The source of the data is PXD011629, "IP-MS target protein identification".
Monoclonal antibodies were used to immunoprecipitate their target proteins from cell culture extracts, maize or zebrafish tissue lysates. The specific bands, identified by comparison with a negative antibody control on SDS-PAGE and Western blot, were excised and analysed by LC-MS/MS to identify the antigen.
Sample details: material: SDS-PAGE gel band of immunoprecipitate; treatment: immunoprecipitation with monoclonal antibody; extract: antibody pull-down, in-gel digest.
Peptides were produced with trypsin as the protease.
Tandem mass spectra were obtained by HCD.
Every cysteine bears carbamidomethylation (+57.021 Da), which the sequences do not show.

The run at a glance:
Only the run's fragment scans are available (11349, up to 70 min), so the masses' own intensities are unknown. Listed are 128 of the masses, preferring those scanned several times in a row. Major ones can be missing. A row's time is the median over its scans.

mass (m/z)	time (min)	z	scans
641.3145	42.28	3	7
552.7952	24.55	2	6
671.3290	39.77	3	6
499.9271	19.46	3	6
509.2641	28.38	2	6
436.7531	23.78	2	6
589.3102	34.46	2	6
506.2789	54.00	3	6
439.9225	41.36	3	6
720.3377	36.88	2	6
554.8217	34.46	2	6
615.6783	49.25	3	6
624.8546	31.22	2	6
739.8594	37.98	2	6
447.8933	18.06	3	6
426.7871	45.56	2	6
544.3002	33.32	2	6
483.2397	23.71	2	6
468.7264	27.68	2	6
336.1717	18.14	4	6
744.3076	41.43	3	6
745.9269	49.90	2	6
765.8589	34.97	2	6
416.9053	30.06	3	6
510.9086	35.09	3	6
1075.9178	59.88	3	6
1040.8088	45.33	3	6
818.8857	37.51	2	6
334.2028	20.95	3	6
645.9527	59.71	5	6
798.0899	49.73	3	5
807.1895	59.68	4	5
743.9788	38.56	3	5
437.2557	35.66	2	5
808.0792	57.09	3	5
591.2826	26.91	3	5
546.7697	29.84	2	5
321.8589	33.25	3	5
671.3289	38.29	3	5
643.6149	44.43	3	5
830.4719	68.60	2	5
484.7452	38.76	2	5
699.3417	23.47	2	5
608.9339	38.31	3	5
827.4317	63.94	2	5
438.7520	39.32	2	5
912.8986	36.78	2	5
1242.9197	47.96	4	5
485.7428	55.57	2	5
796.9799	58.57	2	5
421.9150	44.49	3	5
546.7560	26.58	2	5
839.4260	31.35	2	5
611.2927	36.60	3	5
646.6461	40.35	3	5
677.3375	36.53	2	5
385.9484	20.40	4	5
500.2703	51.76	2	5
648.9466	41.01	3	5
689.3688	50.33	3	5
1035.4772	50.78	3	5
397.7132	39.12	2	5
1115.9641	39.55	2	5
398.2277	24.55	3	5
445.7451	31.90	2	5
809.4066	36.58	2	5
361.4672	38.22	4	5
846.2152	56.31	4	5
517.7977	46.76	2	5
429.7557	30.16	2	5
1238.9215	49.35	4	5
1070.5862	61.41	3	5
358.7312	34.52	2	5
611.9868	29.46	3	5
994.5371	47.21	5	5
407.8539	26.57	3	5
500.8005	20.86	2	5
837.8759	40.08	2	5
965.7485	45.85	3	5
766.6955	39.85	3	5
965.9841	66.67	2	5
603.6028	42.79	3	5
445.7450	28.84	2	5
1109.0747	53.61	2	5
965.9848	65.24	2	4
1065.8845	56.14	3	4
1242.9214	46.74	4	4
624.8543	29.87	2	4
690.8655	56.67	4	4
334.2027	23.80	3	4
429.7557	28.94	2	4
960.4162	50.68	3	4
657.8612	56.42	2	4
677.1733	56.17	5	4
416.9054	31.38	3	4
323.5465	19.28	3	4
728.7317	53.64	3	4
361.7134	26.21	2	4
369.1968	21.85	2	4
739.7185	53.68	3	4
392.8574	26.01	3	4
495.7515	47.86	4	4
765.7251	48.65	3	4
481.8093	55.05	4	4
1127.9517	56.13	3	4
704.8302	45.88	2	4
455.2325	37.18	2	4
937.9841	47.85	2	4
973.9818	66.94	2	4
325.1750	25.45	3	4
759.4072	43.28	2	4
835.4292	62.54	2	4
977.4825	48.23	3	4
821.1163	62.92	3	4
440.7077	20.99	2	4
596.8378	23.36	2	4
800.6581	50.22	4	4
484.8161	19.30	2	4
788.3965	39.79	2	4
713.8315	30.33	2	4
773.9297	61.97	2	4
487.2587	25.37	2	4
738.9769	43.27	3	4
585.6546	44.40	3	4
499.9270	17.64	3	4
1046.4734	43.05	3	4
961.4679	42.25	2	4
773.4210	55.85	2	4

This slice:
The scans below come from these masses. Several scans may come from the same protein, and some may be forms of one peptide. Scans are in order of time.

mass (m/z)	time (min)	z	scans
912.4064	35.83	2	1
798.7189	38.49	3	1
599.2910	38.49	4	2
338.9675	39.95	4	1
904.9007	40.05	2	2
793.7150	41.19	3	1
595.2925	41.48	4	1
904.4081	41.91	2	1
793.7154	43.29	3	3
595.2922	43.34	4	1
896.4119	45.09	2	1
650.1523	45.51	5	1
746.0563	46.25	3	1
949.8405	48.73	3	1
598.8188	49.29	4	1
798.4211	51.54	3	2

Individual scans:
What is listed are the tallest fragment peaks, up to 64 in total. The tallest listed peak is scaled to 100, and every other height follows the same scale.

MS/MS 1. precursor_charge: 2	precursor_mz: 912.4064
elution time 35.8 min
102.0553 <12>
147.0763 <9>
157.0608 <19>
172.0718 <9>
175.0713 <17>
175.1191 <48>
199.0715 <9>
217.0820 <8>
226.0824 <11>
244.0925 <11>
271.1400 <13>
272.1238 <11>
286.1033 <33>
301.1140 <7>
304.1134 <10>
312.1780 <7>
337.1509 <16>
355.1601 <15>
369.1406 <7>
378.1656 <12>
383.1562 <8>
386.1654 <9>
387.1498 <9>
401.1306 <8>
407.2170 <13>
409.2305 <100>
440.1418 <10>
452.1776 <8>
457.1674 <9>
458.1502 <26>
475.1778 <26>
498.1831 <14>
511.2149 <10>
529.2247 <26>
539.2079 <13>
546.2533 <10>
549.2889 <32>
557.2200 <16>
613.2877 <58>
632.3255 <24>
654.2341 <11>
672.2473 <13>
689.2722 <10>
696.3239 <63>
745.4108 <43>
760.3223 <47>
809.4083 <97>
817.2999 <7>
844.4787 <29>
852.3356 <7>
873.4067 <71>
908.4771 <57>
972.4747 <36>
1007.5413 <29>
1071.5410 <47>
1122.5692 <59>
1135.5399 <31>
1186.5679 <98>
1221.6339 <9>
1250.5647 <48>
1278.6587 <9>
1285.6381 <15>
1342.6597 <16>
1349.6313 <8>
Marked peaks: y1 +R at 175.1191, y2 +H at 312.1780, y3 +P at 409.2305, y5 +GM[+15.9949] at 613.2877, y6 +M[+15.9949] at 760.3223, y7 +I at 873.4067, y8 +V at 972.4747, y9 +Y at 1135.5399, y10 +D at 1250.5647, y11 +V at 1349.6313, b2 +SS at 175.0713, b3 +E at 304.1134, b5 +NG at 475.1778, b7 +VD at 689.2722, b8 +Y at 852.3356, y5-64 at 549.2889, y6-64 at 696.3239, y7-64 at 809.4083, y8-64 at 908.4771, y9-64 at 1071.5410, y10-64 at 1186.5679, y11-64 at 1285.6381, y12-64 at 1342.6597, b2-18 at 157.0608, b3-18 at 286.1033, b4-17 at 401.1306, b5-18 at 457.1674, b5-17 at 458.1502, b6-17 at 557.2200, b7-17 at 672.2473, a2 at 147.0763, int. NG at 172.0718, int. SE-18 at 199.0715, int. SE at 217.0820, int. EN-18 at 226.0824, int. EN at 244.0925, int. NGV at 271.1400, int. GVD at 272.1238, int. ENG at 301.1140, int. VDY at 378.1656, int. NGVD at 386.1654, imm(E) at 102.0553
Proposed peptide: SSENGVDYVIM[+15.9949]GM[+15.9949]PHR
Assignment confidence: secure
Protein: 2-oxoglutarate dehydrogenase complex component E1 (OGDH, Q02218, Homo sapiens)

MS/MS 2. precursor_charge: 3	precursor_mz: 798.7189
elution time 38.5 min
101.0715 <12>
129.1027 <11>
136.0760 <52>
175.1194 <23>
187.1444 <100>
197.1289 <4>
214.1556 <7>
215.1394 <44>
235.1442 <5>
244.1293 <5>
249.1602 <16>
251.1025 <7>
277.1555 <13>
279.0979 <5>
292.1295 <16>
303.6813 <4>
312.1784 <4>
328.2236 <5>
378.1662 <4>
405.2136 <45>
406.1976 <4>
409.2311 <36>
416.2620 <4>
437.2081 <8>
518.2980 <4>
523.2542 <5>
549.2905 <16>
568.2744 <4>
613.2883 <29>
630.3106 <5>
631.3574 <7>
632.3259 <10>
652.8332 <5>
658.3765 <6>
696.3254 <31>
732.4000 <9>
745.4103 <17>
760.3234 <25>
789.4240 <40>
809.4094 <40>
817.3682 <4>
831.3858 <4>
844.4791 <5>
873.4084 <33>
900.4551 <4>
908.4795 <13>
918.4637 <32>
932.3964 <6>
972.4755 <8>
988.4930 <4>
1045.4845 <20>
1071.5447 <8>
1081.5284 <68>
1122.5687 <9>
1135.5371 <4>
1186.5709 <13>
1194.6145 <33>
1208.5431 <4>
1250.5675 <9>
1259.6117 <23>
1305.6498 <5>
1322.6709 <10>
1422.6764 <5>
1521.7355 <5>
Against scan 1, this peptide measures about 570.34 Da heavier. Recurring here: scan 1's y2, y3, y5, y6, y7, y8, y9 and y10. Shifted by that mass: that scan's b2 to 745.4103 (b7 here), b7 to 1259.6117 (b12 here), b8 to 1422.6764 (b13 here).
Marked peaks: y1 +R at 175.1194, y2 +H at 312.1784, y3 +P at 409.2311, y5 +GM[+15.9949] at 613.2883, y6 +M[+15.9949] at 760.3234, y7 +I at 873.4084, y7^2+ at 437.2081, y8 +V at 972.4755, y9 +Y at 1135.5371, y9^2+ at 568.2744, y10 +D at 1250.5675, b2 +TI at 215.1394, b3 +I at 328.2236, b6 +DKS at 658.3765, b7 +S at 745.4103, b9 +EN at 988.4930, b12 +GVD at 1259.6117, b12^2+ at 630.3106, b13 +Y at 1422.6764, b14 +V at 1521.7355, y5-64 at 549.2905, y6-64 at 696.3254, y8-64 at 908.4795, y9-64 at 1071.5447, y10-64 at 1186.5709, b2-18 at 197.1289, b15-17^2+ at 809.4094, a2 at 187.1444, int. DK at 244.1293, int. DY-28 at 251.1025, int. DY at 279.0979, int. VDY at 378.1662, imm(Y) at 136.0760
Proposed peptide: TIIDKSSENGVDYVIM[+15.9949]GM[+15.9949]PHR
Assignment confidence: secure
Protein: 2-oxoglutarate dehydrogenase complex component E1 (OGDH, Q02218, Homo sapiens)

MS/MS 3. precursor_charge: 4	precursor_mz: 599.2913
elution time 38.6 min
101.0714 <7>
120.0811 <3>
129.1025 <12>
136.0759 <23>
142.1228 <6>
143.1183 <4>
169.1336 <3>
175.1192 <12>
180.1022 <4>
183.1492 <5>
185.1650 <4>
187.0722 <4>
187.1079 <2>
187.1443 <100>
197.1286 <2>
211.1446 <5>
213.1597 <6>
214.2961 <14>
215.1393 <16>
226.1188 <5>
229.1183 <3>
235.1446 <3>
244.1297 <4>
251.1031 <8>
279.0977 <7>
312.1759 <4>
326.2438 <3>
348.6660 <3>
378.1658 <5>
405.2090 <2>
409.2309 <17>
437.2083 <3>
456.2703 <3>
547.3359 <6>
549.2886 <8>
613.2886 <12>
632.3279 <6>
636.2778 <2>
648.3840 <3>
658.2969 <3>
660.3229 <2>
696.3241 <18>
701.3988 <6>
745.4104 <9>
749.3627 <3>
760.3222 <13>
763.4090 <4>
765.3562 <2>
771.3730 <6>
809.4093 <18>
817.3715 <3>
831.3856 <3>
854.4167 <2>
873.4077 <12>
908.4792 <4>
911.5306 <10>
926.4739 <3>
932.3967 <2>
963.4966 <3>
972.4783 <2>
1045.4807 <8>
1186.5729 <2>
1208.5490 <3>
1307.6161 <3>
Same neutral mass as scan 2, in a different charge state and at about the same time. The peaks in common include that scan's y1, y2, y3, y5, y6, y7, y7^2+ and y8.
Marked peaks: y1 +R at 175.1192, y2 +H at 312.1759, y3 +P at 409.2309, y5 +GM[+15.9949] at 613.2886, y6 +M[+15.9949] at 760.3222, y7 +I at 873.4077, y7^2+ at 437.2083, y8 +V at 972.4783, b2 +TI at 215.1393, b7 at 745.4104, y5-64 at 549.2886, y6-64 at 696.3241, y7-64^2+ at 405.2090, y8-64 at 908.4792, y10-64 at 1186.5729, b2-18 at 197.1286, b15-17^2+ at 809.4093, a2 at 187.1443, int. VI-28 at 185.1650, int. VI at 213.1597, int. ID at 229.1183, int. DK at 244.1297, int. DY-28 at 251.1031, int. DY at 279.0977, int. VDY at 378.1658, imm(Y) at 136.0759
Proposed peptide: TIIDKSSENGVDYVIM[+15.9949]GM[+15.9949]PHR
Assignment confidence: probable
Protein: 2-oxoglutarate dehydrogenase complex component E1 (OGDH, Q02218, Homo sapiens)

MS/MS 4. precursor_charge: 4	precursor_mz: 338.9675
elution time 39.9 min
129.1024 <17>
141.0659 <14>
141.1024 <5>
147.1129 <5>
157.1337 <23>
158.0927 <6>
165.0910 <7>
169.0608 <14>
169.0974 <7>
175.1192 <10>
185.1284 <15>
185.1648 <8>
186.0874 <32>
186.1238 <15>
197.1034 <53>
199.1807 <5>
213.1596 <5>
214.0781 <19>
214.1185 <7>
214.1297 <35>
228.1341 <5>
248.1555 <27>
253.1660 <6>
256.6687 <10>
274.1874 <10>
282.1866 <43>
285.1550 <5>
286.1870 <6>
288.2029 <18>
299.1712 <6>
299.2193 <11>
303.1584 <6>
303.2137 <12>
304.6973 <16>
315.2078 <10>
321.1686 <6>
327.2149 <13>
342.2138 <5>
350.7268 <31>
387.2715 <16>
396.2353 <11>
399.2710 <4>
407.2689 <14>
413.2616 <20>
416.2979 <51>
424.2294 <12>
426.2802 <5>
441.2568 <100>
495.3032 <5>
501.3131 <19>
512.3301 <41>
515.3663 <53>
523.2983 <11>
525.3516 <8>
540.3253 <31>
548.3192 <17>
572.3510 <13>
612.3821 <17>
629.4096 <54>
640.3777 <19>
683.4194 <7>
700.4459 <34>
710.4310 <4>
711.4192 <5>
Marked peaks: y1 +K at 147.1129, y2 +R at 303.2137, y3 +I at 416.2979, y4 +V at 515.3663, y5 +N at 629.4096, y5^2+ at 315.2078, y6 +A at 700.4459, y6^2+ at 350.7268, y7^2+ +L at 407.2689, b2 +GR at 214.1297, b3 +L at 327.2149, b4 +N at 441.2568, b5 +V at 540.3253, y1-18 at 129.1024, y2-17 at 286.1870, y3-17 at 399.2710, y5-17 at 612.3821, y6-17 at 683.4194, y6-17^2+ at 342.2138, b2-17 at 197.1034, b4-17 at 424.2294, b5-17 at 523.2983, a3 at 299.2193, a4 at 413.2616, a5 at 512.3301, int. LA-28 at 157.1337, int. AN-28 at 158.0927, int. LA at 185.1284, int. VL-28 at 185.1648, int. AN at 186.0874, int. NV-28 at 186.1238, int. VL at 213.1596, int. NV at 214.1185, int. LN at 228.1341, int. ANV at 285.1550, int. LAN at 299.1712
Proposed peptide: GRLNVLANVIRK
Assignment confidence: secure
Protein: 2-oxoglutarate dehydrogenase complex component E1 (OGDH, Q02218, Homo sapiens) (or a close relative)

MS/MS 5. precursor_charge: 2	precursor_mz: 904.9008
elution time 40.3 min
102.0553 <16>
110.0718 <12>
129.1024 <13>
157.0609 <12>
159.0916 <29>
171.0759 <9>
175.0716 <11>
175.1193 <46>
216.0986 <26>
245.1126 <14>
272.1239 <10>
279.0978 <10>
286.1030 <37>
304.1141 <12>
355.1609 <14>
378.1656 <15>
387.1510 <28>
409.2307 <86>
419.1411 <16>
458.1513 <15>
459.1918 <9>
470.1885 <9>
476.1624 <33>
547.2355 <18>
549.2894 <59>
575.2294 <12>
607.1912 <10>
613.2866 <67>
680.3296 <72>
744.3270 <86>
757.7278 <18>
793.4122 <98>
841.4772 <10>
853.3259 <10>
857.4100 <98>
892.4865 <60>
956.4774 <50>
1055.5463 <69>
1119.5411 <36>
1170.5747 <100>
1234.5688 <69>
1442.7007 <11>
Relative to scan 1, this peptide measures about 15.01 Da lighter. Recurring here: scan 1's b2, b3, y1, y3 and y5.
Marked peaks: y1 +R at 175.1193, y3 +PH at 409.2307, y5 +GM[+15.9949] at 613.2866, y6 +M at 744.3270, y7 +I at 857.4100, y8 +V at 956.4774, y9 +Y at 1119.5411, y10 +D at 1234.5688, b2 +SS at 175.0716, b3 +E at 304.1141, b4 +N[+0.9840] at 419.1411, b5 +G at 476.1624, b6 +V at 575.2294, b8 +DY at 853.3259, y5-64 at 549.2894, y6-64 at 680.3296, y7-64 at 793.4122, y8-64 at 892.4865, y9-64 at 1055.5463, y10-64 at 1170.5747, b2-18 at 157.0609, b3-18 at 286.1030, b5-18 at 458.1513, a6 at 547.2355, int. N[+0.9840]GV at 272.1239, int. DY at 279.0978, int. VDY at 378.1656, int. N[+0.9840]GVD at 387.1510, imm(E) at 102.0553, imm(H) at 110.0718
Proposed peptide: SSEN[+0.9840]GVDYVIMGM[+15.9949]PHR
Assignment confidence: secure
Protein: 2-oxoglutarate dehydrogenase complex component E1 (OGDH, Q02218, Homo sapiens)

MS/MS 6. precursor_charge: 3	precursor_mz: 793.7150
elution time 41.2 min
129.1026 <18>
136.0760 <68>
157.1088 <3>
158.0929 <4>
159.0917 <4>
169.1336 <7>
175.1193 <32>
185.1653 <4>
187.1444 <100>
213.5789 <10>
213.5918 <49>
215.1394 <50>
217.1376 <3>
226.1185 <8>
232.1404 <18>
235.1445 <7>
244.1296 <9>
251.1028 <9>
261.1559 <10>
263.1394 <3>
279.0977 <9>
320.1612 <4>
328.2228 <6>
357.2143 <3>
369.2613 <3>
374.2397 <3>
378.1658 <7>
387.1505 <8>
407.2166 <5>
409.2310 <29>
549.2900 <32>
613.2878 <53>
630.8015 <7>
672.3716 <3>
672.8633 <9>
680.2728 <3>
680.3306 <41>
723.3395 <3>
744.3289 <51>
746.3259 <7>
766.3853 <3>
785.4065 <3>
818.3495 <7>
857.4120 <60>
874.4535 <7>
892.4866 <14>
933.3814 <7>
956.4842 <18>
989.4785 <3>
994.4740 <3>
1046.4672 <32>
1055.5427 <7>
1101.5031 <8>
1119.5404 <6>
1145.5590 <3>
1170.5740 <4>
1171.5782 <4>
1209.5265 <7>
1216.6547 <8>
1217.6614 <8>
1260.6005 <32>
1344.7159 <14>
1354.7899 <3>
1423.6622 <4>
Against scan 2, this peptide measures about 15.01 Da lighter. Shared peaks include scan 2's b2, b3, y1, y3 and y5.
Marked peaks: y1 +R at 175.1193, y3 +PH at 409.2310, y5 +GM[+15.9949] at 613.2878, y6 +M at 744.3289, y7 +I at 857.4120, y8 +V at 956.4842, y9 +Y at 1119.5404, b2 +TI at 215.1394, b3 +I at 328.2228, b8 at 874.4535, b9 +N[+0.9840] at 989.4785, b11 +GV at 1145.5590, b12 +D at 1260.6005, b12^2+ at 630.8015, b13 +Y at 1423.6622, y1-18 at 157.1088, y1-17 at 158.0929, y5-64 at 549.2900, y6-64 at 680.3306, y8-64 at 892.4866, y9-64 at 1055.5427, y10-64 at 1170.5740, a2 at 187.1444, int. YV-28 at 235.1445, int. DK at 244.1296, int. DY-28 at 251.1028, int. YV at 263.1394, int. DY at 279.0977, int. IDK at 357.2143, int. VDY at 378.1658, int. N[+0.9840]GVD at 387.1505, imm(Y) at 136.0760, y10-64 iso1 at 1171.5782
Proposed peptide: TIIDKSSEN[+0.9840]GVDYVIMGM[+15.9949]PHR
Assignment confidence: secure
Protein: 2-oxoglutarate dehydrogenase complex component E1 (OGDH, Q02218, Homo sapiens)

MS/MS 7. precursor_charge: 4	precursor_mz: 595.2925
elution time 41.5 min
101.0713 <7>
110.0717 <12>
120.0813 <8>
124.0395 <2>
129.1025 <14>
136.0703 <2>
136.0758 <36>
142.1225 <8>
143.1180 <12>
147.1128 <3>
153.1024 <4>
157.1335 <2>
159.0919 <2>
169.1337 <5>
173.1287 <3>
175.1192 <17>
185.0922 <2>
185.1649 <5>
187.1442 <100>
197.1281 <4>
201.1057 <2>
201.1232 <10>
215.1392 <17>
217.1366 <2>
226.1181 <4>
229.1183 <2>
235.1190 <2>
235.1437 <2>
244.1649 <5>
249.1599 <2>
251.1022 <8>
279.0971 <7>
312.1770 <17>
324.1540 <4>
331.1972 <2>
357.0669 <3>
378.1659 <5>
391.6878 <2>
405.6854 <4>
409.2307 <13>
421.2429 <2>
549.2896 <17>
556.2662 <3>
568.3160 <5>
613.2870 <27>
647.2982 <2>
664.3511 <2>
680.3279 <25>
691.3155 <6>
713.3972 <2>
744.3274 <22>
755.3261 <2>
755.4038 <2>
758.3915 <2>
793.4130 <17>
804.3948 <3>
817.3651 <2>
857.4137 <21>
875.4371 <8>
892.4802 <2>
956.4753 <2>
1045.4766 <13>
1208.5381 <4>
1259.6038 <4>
Relative to scan 2, the neutral mass is about 15.99 Da lighter. The peaks in common include scan 2's b2, b12, y1, y2, y3 and y5. Moved by the same mass: that scan's y6 to 744.3274, y7 to 857.4137, y8 to 956.4753.
Marked peaks: y1 +R at 175.1192, y2 +H at 312.1770, y3 +P at 409.2307, y4 +M[+15.9949] at 556.2662, y5 +G at 613.2870, y6 +M at 744.3274, y7 +I at 857.4137, y8 +V at 956.4753, y14^2+ at 817.3651, b2 +TI at 215.1392, b12 at 1259.6038, y5-64 at 549.2896, y6-64 at 680.3279, y7-64 at 793.4130, y8-64 at 892.4802, b2-18 at 197.1281, a2 at 187.1442, int. ID-28 at 201.1232, int. ID at 229.1183, int. PH at 235.1190, int. DY-28 at 251.1022, int. DY at 279.0971, int. VDY at 378.1659, imm(H) at 110.0717, imm(Y) at 136.0758
Proposed peptide: TIIDKSSENGVDYVIMGM[+15.9949]PHR
Assignment confidence: secure
Protein: 2-oxoglutarate dehydrogenase complex component E1 (OGDH, Q02218, Homo sapiens)

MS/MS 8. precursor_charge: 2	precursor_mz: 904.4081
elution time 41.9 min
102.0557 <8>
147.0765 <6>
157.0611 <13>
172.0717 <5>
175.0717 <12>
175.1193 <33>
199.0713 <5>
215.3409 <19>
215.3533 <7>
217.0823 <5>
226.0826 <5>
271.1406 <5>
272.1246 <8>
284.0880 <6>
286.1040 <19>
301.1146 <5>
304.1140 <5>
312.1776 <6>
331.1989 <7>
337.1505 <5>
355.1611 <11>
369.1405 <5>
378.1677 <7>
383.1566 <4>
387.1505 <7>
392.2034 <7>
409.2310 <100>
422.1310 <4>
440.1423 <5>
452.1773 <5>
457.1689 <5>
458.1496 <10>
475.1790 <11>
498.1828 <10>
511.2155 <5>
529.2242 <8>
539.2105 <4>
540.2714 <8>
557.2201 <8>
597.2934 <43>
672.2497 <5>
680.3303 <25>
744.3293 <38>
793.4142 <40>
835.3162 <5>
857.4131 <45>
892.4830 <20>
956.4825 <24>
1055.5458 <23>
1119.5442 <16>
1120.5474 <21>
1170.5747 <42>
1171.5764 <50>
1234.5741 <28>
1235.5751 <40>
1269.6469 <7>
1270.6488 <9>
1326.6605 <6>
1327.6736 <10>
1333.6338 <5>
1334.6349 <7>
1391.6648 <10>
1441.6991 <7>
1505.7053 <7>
Relative to scan 1, this peptide measures about 16.00 Da lighter. Shared peaks include scan 1's b2, b3, b5, y1, y2 and y3. Moved by the same mass: that scan's y5 to 597.2934, y6 to 744.3293, y7 to 857.4131, y8 to 956.4825, y9 to 1119.5442.
Marked peaks: y1 +R at 175.1193, y2 +H at 312.1776, y3 +P at 409.2310, y4 +M at 540.2714, y5 +G at 597.2934, y6 +M[+15.9949] at 744.3293, y7 +I at 857.4131, y8 +V at 956.4825, y9 +Y at 1119.5442, y10 +D at 1234.5741, y11 +V at 1333.6338, b2 +SS at 175.0717, b3 +E at 304.1140, b5 +NG at 475.1790, y3-17 at 392.2034, y6-64 at 680.3303, y7-64 at 793.4142, y8-64 at 892.4830, y9-64 at 1055.5458, y10-64 at 1170.5747, y11-64 at 1269.6469, y12-64 at 1326.6605, b2-18 at 157.0611, b3-18 at 286.1040, b5-18 at 457.1689, b5-17 at 458.1496, b6-17 at 557.2201, b7-17 at 672.2497, b8-17 at 835.3162, a2 at 147.0765, int. NG at 172.0717, int. SE-18 at 199.0713, int. SE at 217.0823, int. NGV at 271.1406, int. GVD at 272.1246, int. ENG at 301.1146, int. VDY at 378.1677, imm(E) at 102.0557, y9 iso1 at 1120.5474, y10-64 iso1 at 1171.5764, y10 iso1 at 1235.5751, y11-64 iso1 at 1270.6488, y12-64 iso1 at 1327.6736, y11 iso1 at 1334.6349
Proposed peptide: SSENGVDYVIM[+15.9949]GMPHR
Assignment confidence: secure
Protein: 2-oxoglutarate dehydrogenase complex component E1 (OGDH, Q02218, Homo sapiens)

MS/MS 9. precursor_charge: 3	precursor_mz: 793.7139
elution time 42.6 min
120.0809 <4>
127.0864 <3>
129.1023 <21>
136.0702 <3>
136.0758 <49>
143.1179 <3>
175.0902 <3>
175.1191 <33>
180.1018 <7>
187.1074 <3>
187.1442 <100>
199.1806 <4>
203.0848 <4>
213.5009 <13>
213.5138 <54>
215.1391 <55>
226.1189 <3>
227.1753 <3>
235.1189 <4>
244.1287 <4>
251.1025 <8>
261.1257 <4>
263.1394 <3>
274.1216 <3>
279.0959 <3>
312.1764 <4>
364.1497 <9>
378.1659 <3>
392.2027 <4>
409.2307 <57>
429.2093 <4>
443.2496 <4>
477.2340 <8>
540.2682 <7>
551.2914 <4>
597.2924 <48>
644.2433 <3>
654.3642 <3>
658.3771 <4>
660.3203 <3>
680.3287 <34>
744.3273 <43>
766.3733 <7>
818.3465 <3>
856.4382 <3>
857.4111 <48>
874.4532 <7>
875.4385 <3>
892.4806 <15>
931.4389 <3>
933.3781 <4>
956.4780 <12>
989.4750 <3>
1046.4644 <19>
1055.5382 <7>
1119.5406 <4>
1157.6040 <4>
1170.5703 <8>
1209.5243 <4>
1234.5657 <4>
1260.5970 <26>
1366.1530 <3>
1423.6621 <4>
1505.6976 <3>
The same precursor as scan 6. A modification may sit on another residue here, which would move the fragments between the two sites. Recurring here: that scan's b12, b13, y1, y3, y6, y7, y8 and y9.
Marked peaks: y1 +R at 175.1191, y2 +H at 312.1764, y3 +P at 409.2307, y4 +M at 540.2682, y5 +G at 597.2924, y6 +M[+15.9949] at 744.3273, y7 +I at 857.4111, y7^2+ at 429.2093, y8 +V at 956.4780, y9 +Y at 1119.5406, y10 +D at 1234.5657, y13 +N[+0.9840]GV at 1505.6976, b2 +TI at 215.1391, b4 +ID at 443.2496, b6 +KS at 658.3771, b8 +SE at 874.4532, b9 +N[+0.9840] at 989.4750, b12 +GVD at 1260.5970, b13 +Y at 1423.6621, y3-17 at 392.2027, y6-64 at 680.3287, y6-17^2+ at 364.1497, y8-64 at 892.4806, y9-64 at 1055.5382, y10-64 at 1170.5703, b8-18 at 856.4382, a2 at 187.1442, int. II-28 at 199.1806, int. II at 227.1753, int. PH at 235.1189, int. DK at 244.1287, int. DY-28 at 251.1025, int. IM[+15.9949] at 261.1257, int. YV at 263.1394, int. DY at 279.0959, int. VDY at 378.1659, int. VDYV at 477.2340, imm(Y) at 136.0758
Proposed peptide: TIIDKSSEN[+0.9840]GVDYVIM[+15.9949]GMPHR
Assignment confidence: secure
Protein: 2-oxoglutarate dehydrogenase complex component E1 (OGDH, Q02218, Homo sapiens)

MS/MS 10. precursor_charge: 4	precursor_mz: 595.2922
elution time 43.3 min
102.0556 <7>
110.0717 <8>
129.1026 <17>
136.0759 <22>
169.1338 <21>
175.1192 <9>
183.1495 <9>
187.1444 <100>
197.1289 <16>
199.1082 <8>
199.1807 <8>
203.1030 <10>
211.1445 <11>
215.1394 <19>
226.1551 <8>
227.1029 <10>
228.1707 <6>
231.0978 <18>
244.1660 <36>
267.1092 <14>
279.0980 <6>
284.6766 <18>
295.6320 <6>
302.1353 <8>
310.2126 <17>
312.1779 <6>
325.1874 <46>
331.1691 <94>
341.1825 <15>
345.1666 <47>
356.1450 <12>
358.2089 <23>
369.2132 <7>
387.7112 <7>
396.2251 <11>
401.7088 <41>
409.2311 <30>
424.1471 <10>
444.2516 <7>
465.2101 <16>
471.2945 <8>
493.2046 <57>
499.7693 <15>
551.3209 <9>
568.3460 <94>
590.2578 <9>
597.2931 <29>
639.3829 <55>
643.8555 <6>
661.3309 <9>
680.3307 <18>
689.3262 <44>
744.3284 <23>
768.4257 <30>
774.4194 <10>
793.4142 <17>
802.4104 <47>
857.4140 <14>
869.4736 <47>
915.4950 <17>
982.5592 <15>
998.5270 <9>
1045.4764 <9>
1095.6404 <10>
The same precursor as scan 7, but 2 min later. A modification may sit on another residue here, which would move the fragments between the two sites. Shared peaks include that scan's b2, y1, y2, y3, y6 and y7.
Marked peaks: y1 +R at 175.1192, y2 +H at 312.1779, y3 +P at 409.2311, y5 +GM at 597.2931, y6 +M[+15.9949] at 744.3284, y7 +I at 857.4140, b2 +TI at 215.1394, y6-64 at 680.3307, y7-64 at 793.4142, b2-18 at 197.1289, b3-18 at 310.2126, a2 at 187.1444, imm(E) at 102.0556, imm(H) at 110.0717, imm(Y) at 136.0759
Proposed peptide: TIIDKSSENGVDYVIM[+15.9949]GMPHR
Assignment confidence: probable
Protein: 2-oxoglutarate dehydrogenase complex component E1 (OGDH, Q02218, Homo sapiens)

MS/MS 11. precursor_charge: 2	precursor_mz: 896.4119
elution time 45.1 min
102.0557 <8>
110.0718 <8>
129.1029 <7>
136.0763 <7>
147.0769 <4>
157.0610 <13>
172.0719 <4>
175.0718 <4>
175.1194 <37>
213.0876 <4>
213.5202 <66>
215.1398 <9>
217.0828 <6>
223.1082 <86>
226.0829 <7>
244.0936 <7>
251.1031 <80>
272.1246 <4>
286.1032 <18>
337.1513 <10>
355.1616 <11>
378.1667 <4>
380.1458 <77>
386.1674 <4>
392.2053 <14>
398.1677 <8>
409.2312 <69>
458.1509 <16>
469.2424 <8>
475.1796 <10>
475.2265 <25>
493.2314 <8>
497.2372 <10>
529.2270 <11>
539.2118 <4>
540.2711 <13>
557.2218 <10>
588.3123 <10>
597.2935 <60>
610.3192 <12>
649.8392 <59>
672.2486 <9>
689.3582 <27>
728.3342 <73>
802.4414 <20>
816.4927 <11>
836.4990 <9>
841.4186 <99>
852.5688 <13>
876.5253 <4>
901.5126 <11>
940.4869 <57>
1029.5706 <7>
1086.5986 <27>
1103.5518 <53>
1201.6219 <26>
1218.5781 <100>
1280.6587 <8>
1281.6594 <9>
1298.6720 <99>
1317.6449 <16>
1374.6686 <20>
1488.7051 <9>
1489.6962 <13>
Relative to scan 8, this peptide measures about 15.99 Da lighter. Shared peaks include that scan's b2, b5, y1, y3, y4 and y5. Moved by the same mass: that scan's y6 to 728.3342, y7 to 841.4186, y8 to 940.4869, y9 to 1103.5518, y10 to 1218.5781.
Marked peaks: y1 +R at 175.1194, y3 +PH at 409.2312, y4 +M at 540.2711, y5 +G at 597.2935, y6 +M at 728.3342, y7 +I at 841.4186, y8 +V at 940.4869, y9 +Y at 1103.5518, y10 +D at 1218.5781, y11 +V at 1317.6449, y12 +G at 1374.6686, y13 +N at 1488.7051, b2 +SS at 175.0718, b5 +ENG at 475.1796, y3-17 at 392.2053, b2-18 at 157.0610, b3-18 at 286.1032, b5-17 at 458.1509, b6-17 at 557.2218, b7-17 at 672.2486, a2 at 147.0769, int. NG at 172.0719, int. SE at 217.0828, int. EN-18 at 226.0829, int. EN at 244.0936, int. GVD at 272.1246, int. VDY at 378.1667, int. NGVD at 386.1674, imm(E) at 102.0557, imm(H) at 110.0718, imm(Y) at 136.0763, y13 iso1 at 1489.6962
Proposed peptide: SSENGVDYVIMGMPHR
Assignment confidence: secure
Protein: 2-oxoglutarate dehydrogenase complex component E1 (OGDH, Q02218, Homo sapiens)

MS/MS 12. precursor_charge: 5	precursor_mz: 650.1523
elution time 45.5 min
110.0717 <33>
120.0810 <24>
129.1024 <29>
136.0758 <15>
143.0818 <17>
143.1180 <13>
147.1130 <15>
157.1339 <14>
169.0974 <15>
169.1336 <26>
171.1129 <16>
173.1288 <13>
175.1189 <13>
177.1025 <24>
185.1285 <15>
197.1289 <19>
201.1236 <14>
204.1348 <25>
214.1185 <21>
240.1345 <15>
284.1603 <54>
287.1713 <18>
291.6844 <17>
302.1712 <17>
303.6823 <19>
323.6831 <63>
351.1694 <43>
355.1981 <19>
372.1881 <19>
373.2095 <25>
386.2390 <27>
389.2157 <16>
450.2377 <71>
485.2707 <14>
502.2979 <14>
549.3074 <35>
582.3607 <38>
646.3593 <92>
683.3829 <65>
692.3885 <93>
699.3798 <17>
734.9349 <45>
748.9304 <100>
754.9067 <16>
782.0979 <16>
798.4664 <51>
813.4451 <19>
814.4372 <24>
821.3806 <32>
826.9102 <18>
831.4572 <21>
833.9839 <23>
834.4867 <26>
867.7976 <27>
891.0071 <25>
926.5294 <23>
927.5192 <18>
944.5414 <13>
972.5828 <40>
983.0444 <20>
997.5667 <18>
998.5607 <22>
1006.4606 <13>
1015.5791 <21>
Marked peaks: y1 +K at 147.1130, y2 +G at 204.1348, y3 +M[+15.9949] at 351.1694, y4 +V at 450.2377, y5 +V at 549.3074, y6 +P at 646.3593, y6^2+ at 323.6831, b6 at 699.3798, b8^2+ +RN at 485.2707, b12^2+ at 692.3885, b13^2+ +L at 748.9304, b14^2+ +V at 798.4664, b15^2+ +A at 833.9839, b16^2+ +N at 891.0071, b18^2+ +PS at 983.0444, b21^3+ +HLE at 782.0979, b24^3+ +AAD at 867.7976, y1-18 at 129.1024, y3-64 at 287.1713, y4-64 at 386.2390, y6-64 at 582.3607, y6-64^2+ at 291.6844, y7-18^2+ at 372.1881, b12-18^2+ at 683.3829, int. AA at 143.0818, int. VA-28 at 143.1180, int. PV-28 at 169.1336, int. VA at 171.1129, int. VT-28 at 173.1288, int. PV at 197.1289, int. VT at 201.1236, int. TLS-18 at 284.1603, int. TLS at 302.1712, imm(H) at 110.0717, b15^2+ iso1 at 834.4867
Proposed peptide: INRVTDRNITLSLVANPSHLEAADPVVM[+15.9949]GK
Assignment confidence: secure
Protein: 2-oxoglutarate dehydrogenase complex component E1 (OGDH, Q02218, Homo sapiens)

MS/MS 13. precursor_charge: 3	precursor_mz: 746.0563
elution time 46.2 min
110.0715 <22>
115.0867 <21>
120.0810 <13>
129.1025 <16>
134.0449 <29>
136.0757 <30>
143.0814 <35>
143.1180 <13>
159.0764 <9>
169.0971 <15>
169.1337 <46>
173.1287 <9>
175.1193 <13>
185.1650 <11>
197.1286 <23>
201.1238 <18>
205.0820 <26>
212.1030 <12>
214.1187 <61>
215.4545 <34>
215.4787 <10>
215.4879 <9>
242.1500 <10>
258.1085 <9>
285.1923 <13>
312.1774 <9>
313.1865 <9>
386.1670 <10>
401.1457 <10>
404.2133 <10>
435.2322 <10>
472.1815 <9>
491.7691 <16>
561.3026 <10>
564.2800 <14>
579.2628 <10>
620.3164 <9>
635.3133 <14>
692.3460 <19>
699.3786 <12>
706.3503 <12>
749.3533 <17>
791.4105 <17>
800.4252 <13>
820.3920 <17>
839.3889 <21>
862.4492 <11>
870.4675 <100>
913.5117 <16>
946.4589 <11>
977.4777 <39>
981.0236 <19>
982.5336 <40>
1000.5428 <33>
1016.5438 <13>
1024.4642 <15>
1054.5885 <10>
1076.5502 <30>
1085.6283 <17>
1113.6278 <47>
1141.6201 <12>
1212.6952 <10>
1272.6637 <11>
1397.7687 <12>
Marked peaks: y1 +D at 134.0449, y2 +A at 205.0820, y8 at 839.3889, y10 +AN at 1024.4642, b2 +VT at 201.1238, b6 at 699.3786, b7 +T at 800.4252, b8 +L at 913.5117, b9 +S at 1000.5428, b10 +L at 1113.6278, b11 +V at 1212.6952, b13 +AN at 1397.7687, b18^2+ at 981.0236, b19^2+ +A at 1016.5438, y3-18 at 258.1085, b9-18 at 982.5336, b9-18^2+ at 491.7691, a2 at 173.1287, a10 at 1085.6283, int. PSHL at 435.2322, int. PSHLE at 564.2800, int. PSHLEA at 635.3133, imm(H) at 110.0715
Proposed peptide: VTDRNITLSLVANPSHLEAAD
Assignment confidence: secure
Protein: 2-oxoglutarate dehydrogenase complex component E1 (OGDH, Q02218, Homo sapiens)

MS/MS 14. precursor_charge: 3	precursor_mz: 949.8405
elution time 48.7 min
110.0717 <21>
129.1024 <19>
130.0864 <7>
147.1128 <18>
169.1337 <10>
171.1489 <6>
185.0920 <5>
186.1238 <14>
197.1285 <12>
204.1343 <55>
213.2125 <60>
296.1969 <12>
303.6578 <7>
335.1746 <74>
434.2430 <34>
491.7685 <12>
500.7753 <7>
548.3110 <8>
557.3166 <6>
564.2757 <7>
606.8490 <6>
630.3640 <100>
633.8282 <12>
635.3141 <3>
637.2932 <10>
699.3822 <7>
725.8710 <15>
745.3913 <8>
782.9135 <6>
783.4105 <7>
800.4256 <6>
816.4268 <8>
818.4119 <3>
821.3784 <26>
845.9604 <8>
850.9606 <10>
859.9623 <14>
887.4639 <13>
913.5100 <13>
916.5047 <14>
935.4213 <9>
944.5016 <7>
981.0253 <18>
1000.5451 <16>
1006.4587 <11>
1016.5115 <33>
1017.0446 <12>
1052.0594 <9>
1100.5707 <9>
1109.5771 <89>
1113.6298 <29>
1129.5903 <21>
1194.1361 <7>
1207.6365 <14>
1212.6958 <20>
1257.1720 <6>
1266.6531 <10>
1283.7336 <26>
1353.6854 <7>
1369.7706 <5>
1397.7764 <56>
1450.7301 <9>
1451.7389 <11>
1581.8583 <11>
Compared with scan 13, this peptide measures about 611.35 Da heavier. Recurring here: that scan's b6, b7, b8, b9, b10, b11, b13 and b18^2+. Shifted by that mass: scan 13's y1 to 745.3913 (y7 here), y2 to 816.4268 (y8 here), y8 to 1450.7301 (y14 here).
Marked peaks: y1 +K at 147.1128, y2 +G at 204.1343, y3 +M at 335.1746, y4 +V at 434.2430, y6 +PV at 630.3640, y7 +D at 745.3913, y8 +A at 816.4268, y9 +A at 887.4639, y10 +E at 1016.5115, y11 +L at 1129.5903, y12 +H at 1266.6531, y12^2+ at 633.8282, y13 +S at 1353.6854, y14 +P at 1450.7301, y14^2+ at 725.8710, y16^2+ +AN at 818.4119, b6 at 699.3822, b7 +T at 800.4256, b8 +L at 913.5100, b9 +S at 1000.5451, b9^2+ at 500.7753, b10 +L at 1113.6298, b10^2+ at 557.3166, b11 +V at 1212.6958, b11^2+ at 606.8490, b12 +A at 1283.7336, b13 +N at 1397.7764, b15 +PS at 1581.8583, b16^2+ +H at 859.9623, b17^2+ +L at 916.5047, b18^2+ +E at 981.0253, b20^2+ +AA at 1052.0594, b21^2+ +D at 1109.5771, b23^2+ +PV at 1207.6365, b24^2+ +V at 1257.1720, y1-18 at 129.1024, y1-17 at 130.0864, y2-18 at 186.1238, b9-18^2+ at 491.7685, b10-18^2+ at 548.3110, b15-17^2+ at 782.9135, b16-18^2+ at 850.9606, b21-18^2+ at 1100.5707, a13 at 1369.7706, int. PV-28 at 169.1337, int. PS at 185.0920, int. PV at 197.1285, int. PVV at 296.1969, int. PSHLE at 564.2757, int. PSHLEA at 635.3141, imm(H) at 110.0717, b15-17^2+ iso1 at 783.4105, y14 iso1 at 1451.7389
Proposed peptide: VTDRNITLSLVANPSHLEAADPVVMGK
Assignment confidence: secure
Protein: 2-oxoglutarate dehydrogenase complex component E1 (OGDH, Q02218, Homo sapiens)

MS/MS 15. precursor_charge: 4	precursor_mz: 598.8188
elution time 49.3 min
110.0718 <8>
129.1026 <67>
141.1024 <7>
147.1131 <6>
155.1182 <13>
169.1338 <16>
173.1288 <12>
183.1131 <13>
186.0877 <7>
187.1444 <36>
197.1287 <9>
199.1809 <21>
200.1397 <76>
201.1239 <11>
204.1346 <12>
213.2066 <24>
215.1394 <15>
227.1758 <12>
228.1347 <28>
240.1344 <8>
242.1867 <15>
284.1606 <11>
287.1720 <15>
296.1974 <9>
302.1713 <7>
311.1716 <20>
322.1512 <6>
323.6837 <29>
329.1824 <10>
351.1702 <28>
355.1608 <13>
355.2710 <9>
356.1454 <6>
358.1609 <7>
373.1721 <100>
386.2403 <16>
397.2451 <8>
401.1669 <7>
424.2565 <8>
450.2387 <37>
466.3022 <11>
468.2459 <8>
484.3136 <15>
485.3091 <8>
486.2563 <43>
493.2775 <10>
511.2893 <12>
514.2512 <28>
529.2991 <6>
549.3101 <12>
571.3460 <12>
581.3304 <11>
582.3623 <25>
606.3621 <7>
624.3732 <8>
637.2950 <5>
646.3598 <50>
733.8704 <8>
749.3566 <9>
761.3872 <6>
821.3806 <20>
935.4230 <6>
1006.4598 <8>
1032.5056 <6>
Relative to scan 12, the neutral mass is about 854.48 Da lighter. Shared peaks include that scan's y1, y2, y3, y4, y5, y6 and y6^2+.
Marked peaks: y1 +K at 147.1131, y2 +G at 204.1346, y3 +M[+15.9949] at 351.1702, y4 +V at 450.2387, y5 +V at 549.3101, y6 +P at 646.3598, y6^2+ at 323.6837, y7 +D at 761.3872, y10 +EAA at 1032.5056, y14^2+ at 733.8704, b2 +NI at 228.1347, b3 +T at 329.1824, b5 +LS at 529.2991, y1-18 at 129.1026, y3-64 at 287.1720, y4-64 at 386.2403, y5-64 at 485.3091, y6-64 at 582.3623, b3-18 at 311.1716, b4-18 at 424.2565, b5-18 at 511.2893, b6-18 at 624.3732, a2 at 200.1397, int. TLS-18 at 284.1606, int. PVV at 296.1974, int. TLS at 302.1713, int. PSH at 322.1512, int. AADP at 355.1608, imm(H) at 110.0718
Proposed peptide: NITLSLVANPSHLEAADPVVM[+15.9949]GK
Assignment confidence: secure
Protein: 2-oxoglutarate dehydrogenase complex component E1 (OGDH, Q02218, Homo sapiens)

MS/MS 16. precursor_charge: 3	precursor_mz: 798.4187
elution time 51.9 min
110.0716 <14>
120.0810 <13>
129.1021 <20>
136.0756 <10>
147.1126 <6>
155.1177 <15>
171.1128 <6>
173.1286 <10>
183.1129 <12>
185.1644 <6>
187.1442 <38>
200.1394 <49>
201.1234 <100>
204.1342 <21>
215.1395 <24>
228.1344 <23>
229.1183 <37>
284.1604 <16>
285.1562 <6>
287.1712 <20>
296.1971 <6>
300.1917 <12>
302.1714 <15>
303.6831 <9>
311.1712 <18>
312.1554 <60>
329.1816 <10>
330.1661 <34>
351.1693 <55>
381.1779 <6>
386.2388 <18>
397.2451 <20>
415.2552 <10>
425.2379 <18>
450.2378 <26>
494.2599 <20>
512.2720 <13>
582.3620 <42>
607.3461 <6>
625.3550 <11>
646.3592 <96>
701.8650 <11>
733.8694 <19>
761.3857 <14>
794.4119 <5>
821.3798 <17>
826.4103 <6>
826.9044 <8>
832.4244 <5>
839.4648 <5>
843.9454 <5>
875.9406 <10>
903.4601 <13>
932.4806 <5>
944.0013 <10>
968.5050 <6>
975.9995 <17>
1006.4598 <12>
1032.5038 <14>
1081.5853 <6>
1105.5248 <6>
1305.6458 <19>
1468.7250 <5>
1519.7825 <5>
Compared with scan 15, this peptide measures about 0.99 Da heavier. Recurring here: scan 15's y1, y2, y3, y4, y6, y7, y10 and y14^2+. Shifted by that mass: that scan's b2 to 229.1183, b3 to 330.1661.
Marked peaks: y1 +K at 147.1126, y2 +G at 204.1342, y3 +M[+15.9949] at 351.1693, y4 +V at 450.2378, y6 +PV at 646.3592, y7 +D at 761.3857, y8 +A at 832.4244, y9 +A at 903.4601, y10 +E at 1032.5038, y14^2+ at 733.8694, y16^2+ +AN at 826.4103, y17^2+ +V at 875.9406, y18^2+ +L at 932.4806, y19^2+ +S at 975.9995, b2 +N[+0.9840]I at 229.1183, b3 +T at 330.1661, y1-18 at 129.1021, y3-64 at 287.1712, y4-64 at 386.2388, y6-64 at 582.3620, y9-64 at 839.4648, y10-64 at 968.5050, y11-64 at 1081.5853, y14-64^2+ at 701.8650, y16-64^2+ at 794.4119, y17-64^2+ at 843.9454, y19-64^2+ at 944.0013, b3-18 at 312.1554, b4-18 at 425.2379, b5-18 at 512.2720, b6-18 at 625.3550, a2 at 201.1234, a3 at 302.1714, int. VA at 171.1128, int. IT-28 at 187.1442, int. IT at 215.1395, int. VAN at 285.1562, int. PVV at 296.1971, int. SLV at 300.1917, int. ITLS at 415.2552, imm(H) at 110.0716, y16^2+ iso1 at 826.9044
Proposed peptide: N[+0.9840]ITLSLVANPSHLEAADPVVM[+15.9949]GK
Assignment confidence: secure
Protein: 2-oxoglutarate dehydrogenase complex component E1 (OGDH, Q02218, Homo sapiens)

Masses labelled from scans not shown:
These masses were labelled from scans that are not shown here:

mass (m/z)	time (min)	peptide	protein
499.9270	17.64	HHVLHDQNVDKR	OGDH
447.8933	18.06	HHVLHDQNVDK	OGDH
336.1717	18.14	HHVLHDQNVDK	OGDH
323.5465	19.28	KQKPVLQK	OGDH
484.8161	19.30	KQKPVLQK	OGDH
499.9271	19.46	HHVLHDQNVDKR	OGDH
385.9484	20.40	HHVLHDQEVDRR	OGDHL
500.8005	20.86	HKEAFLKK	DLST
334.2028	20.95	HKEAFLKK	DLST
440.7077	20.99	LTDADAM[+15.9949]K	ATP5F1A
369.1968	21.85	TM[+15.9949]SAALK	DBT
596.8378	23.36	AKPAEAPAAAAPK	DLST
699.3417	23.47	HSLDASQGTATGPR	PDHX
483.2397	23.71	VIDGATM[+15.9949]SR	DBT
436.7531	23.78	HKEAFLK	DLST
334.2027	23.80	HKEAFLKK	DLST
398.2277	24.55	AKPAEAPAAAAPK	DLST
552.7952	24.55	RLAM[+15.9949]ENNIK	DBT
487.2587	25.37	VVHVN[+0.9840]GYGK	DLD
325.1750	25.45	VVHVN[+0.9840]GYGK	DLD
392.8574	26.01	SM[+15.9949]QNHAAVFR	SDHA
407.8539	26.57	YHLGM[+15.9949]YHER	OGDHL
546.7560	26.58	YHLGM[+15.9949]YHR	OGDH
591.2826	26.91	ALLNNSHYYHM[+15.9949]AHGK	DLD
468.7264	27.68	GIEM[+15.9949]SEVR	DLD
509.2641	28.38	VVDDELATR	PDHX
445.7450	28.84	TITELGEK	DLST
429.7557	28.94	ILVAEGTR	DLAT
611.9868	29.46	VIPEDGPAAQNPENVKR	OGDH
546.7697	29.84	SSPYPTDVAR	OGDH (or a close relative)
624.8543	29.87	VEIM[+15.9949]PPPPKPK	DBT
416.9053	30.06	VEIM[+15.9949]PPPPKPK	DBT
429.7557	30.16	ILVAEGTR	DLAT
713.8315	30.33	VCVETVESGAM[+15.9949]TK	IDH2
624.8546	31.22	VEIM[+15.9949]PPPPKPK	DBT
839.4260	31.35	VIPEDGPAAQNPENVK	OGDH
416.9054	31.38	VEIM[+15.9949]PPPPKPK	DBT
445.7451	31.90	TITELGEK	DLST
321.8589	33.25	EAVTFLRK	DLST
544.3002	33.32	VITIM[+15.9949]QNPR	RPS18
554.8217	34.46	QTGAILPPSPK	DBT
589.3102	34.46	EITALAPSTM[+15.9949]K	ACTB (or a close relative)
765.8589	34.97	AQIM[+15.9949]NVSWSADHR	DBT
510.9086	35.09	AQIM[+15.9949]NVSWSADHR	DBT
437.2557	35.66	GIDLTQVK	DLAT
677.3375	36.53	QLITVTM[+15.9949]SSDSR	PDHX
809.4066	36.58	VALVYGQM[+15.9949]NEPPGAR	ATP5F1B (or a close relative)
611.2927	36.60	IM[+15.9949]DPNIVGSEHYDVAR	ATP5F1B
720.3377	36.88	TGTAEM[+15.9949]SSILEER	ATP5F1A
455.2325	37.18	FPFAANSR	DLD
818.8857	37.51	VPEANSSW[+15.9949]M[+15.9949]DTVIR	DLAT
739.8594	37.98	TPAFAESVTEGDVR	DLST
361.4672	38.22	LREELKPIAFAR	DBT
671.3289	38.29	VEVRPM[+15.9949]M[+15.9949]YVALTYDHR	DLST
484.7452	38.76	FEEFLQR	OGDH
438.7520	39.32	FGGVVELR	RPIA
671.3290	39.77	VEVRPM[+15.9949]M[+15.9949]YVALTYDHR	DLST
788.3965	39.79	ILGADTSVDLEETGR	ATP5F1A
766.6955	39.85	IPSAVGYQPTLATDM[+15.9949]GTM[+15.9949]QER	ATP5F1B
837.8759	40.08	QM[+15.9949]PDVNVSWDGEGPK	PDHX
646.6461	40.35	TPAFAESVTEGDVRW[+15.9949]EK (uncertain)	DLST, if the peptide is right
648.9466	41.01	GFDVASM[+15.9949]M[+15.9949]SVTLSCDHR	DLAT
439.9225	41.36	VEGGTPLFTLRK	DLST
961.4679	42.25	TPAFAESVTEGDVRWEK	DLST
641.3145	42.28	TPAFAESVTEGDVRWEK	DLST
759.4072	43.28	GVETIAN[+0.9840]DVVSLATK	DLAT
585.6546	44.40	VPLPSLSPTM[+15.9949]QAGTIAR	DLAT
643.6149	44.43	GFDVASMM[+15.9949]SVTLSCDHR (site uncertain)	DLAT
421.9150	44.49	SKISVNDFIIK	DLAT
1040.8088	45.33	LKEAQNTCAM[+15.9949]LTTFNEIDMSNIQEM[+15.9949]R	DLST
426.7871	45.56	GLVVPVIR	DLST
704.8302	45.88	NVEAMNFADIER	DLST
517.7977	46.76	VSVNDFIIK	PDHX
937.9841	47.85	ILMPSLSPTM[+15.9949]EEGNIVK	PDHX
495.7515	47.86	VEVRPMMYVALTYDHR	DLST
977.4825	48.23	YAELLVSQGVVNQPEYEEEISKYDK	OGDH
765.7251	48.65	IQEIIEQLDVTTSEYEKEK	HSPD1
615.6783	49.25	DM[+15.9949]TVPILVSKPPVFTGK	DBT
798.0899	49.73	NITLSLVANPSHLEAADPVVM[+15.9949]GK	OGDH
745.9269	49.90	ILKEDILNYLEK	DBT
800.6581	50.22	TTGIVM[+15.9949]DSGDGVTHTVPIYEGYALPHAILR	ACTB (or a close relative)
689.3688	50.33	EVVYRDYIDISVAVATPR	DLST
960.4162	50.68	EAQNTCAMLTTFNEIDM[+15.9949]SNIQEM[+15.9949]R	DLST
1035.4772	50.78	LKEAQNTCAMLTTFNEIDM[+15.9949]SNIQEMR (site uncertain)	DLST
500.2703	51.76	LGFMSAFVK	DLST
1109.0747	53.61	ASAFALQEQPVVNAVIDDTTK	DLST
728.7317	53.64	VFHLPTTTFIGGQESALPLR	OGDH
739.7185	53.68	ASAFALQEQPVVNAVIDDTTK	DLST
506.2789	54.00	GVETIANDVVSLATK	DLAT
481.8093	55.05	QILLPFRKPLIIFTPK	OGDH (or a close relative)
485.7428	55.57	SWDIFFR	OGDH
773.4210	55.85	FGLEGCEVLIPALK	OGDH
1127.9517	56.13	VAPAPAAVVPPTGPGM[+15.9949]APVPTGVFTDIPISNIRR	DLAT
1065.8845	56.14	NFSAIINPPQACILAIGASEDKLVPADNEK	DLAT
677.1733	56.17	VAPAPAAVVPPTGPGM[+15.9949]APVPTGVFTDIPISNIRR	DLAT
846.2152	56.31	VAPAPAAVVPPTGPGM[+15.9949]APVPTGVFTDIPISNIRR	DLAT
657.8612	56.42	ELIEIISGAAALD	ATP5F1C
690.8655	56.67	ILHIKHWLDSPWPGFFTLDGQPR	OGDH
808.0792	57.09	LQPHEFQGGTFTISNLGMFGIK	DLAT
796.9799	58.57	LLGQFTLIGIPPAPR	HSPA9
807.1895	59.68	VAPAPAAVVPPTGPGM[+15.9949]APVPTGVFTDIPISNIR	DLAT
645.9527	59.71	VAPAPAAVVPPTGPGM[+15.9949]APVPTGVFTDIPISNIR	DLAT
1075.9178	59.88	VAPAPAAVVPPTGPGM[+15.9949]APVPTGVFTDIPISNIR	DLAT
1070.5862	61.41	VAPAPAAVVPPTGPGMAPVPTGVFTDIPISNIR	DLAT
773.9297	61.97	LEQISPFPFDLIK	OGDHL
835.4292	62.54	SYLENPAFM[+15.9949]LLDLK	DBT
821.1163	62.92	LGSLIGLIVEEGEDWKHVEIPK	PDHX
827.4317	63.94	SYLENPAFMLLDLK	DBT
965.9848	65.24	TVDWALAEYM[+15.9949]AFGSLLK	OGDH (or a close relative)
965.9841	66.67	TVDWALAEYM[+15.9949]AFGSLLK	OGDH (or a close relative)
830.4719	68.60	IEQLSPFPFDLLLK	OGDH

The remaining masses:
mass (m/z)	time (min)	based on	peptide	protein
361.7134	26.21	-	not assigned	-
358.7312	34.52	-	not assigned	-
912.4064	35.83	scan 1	SSENGVDYVIM[+15.9949]GM[+15.9949]PHR	OGDH
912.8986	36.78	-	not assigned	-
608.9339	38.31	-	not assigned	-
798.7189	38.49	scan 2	TIIDKSSENGVDYVIM[+15.9949]GM[+15.9949]PHR	OGDH
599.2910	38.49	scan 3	TIIDKSSENGVDYVIM[+15.9949]GM[+15.9949]PHR	OGDH
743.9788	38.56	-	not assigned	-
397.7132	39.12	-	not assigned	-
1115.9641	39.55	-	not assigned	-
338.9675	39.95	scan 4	GRLNVLANVIRK	OGDH (or a close relative)
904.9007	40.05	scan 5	SSEN[+0.9840]GVDYVIMGM[+15.9949]PHR	OGDH
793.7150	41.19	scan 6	TIIDKSSEN[+0.9840]GVDYVIMGM[+15.9949]PHR	OGDH
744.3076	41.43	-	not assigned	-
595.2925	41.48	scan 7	TIIDKSSENGVDYVIMGM[+15.9949]PHR	OGDH
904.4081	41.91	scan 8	SSENGVDYVIM[+15.9949]GMPHR	OGDH
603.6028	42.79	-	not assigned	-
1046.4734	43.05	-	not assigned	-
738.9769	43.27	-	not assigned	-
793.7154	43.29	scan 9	TIIDKSSEN[+0.9840]GVDYVIM[+15.9949]GMPHR	OGDH
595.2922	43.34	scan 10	TIIDKSSENGVDYVIM[+15.9949]GMPHR	OGDH
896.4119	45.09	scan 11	SSENGVDYVIMGMPHR	OGDH
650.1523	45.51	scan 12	INRVTDRNITLSLVANPSHLEAADPVVM[+15.9949]GK	OGDH
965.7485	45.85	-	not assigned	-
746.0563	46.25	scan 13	VTDRNITLSLVANPSHLEAAD	OGDH
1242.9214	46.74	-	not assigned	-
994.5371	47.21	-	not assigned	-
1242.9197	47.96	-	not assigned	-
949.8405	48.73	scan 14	VTDRNITLSLVANPSHLEAADPVVMGK	OGDH
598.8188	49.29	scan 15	NITLSLVANPSHLEAADPVVM[+15.9949]GK	OGDH
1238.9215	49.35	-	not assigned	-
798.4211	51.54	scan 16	N[+0.9840]ITLSLVANPSHLEAADPVVM[+15.9949]GK	OGDH
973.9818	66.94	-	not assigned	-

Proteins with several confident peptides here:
- Scans 1, 2, 3, 4, 5, 6, 7, 8, 9, 10, 11, 12, 13, 14, 15 and 16: 7 peptides of 2-oxoglutarate dehydrogenase complex component E1 (OGDH, Q02218, Homo sapiens). These scans cover residues 292-324 and 358-387 of its 1023 residues. 1 of the peptides could also come from a close relative.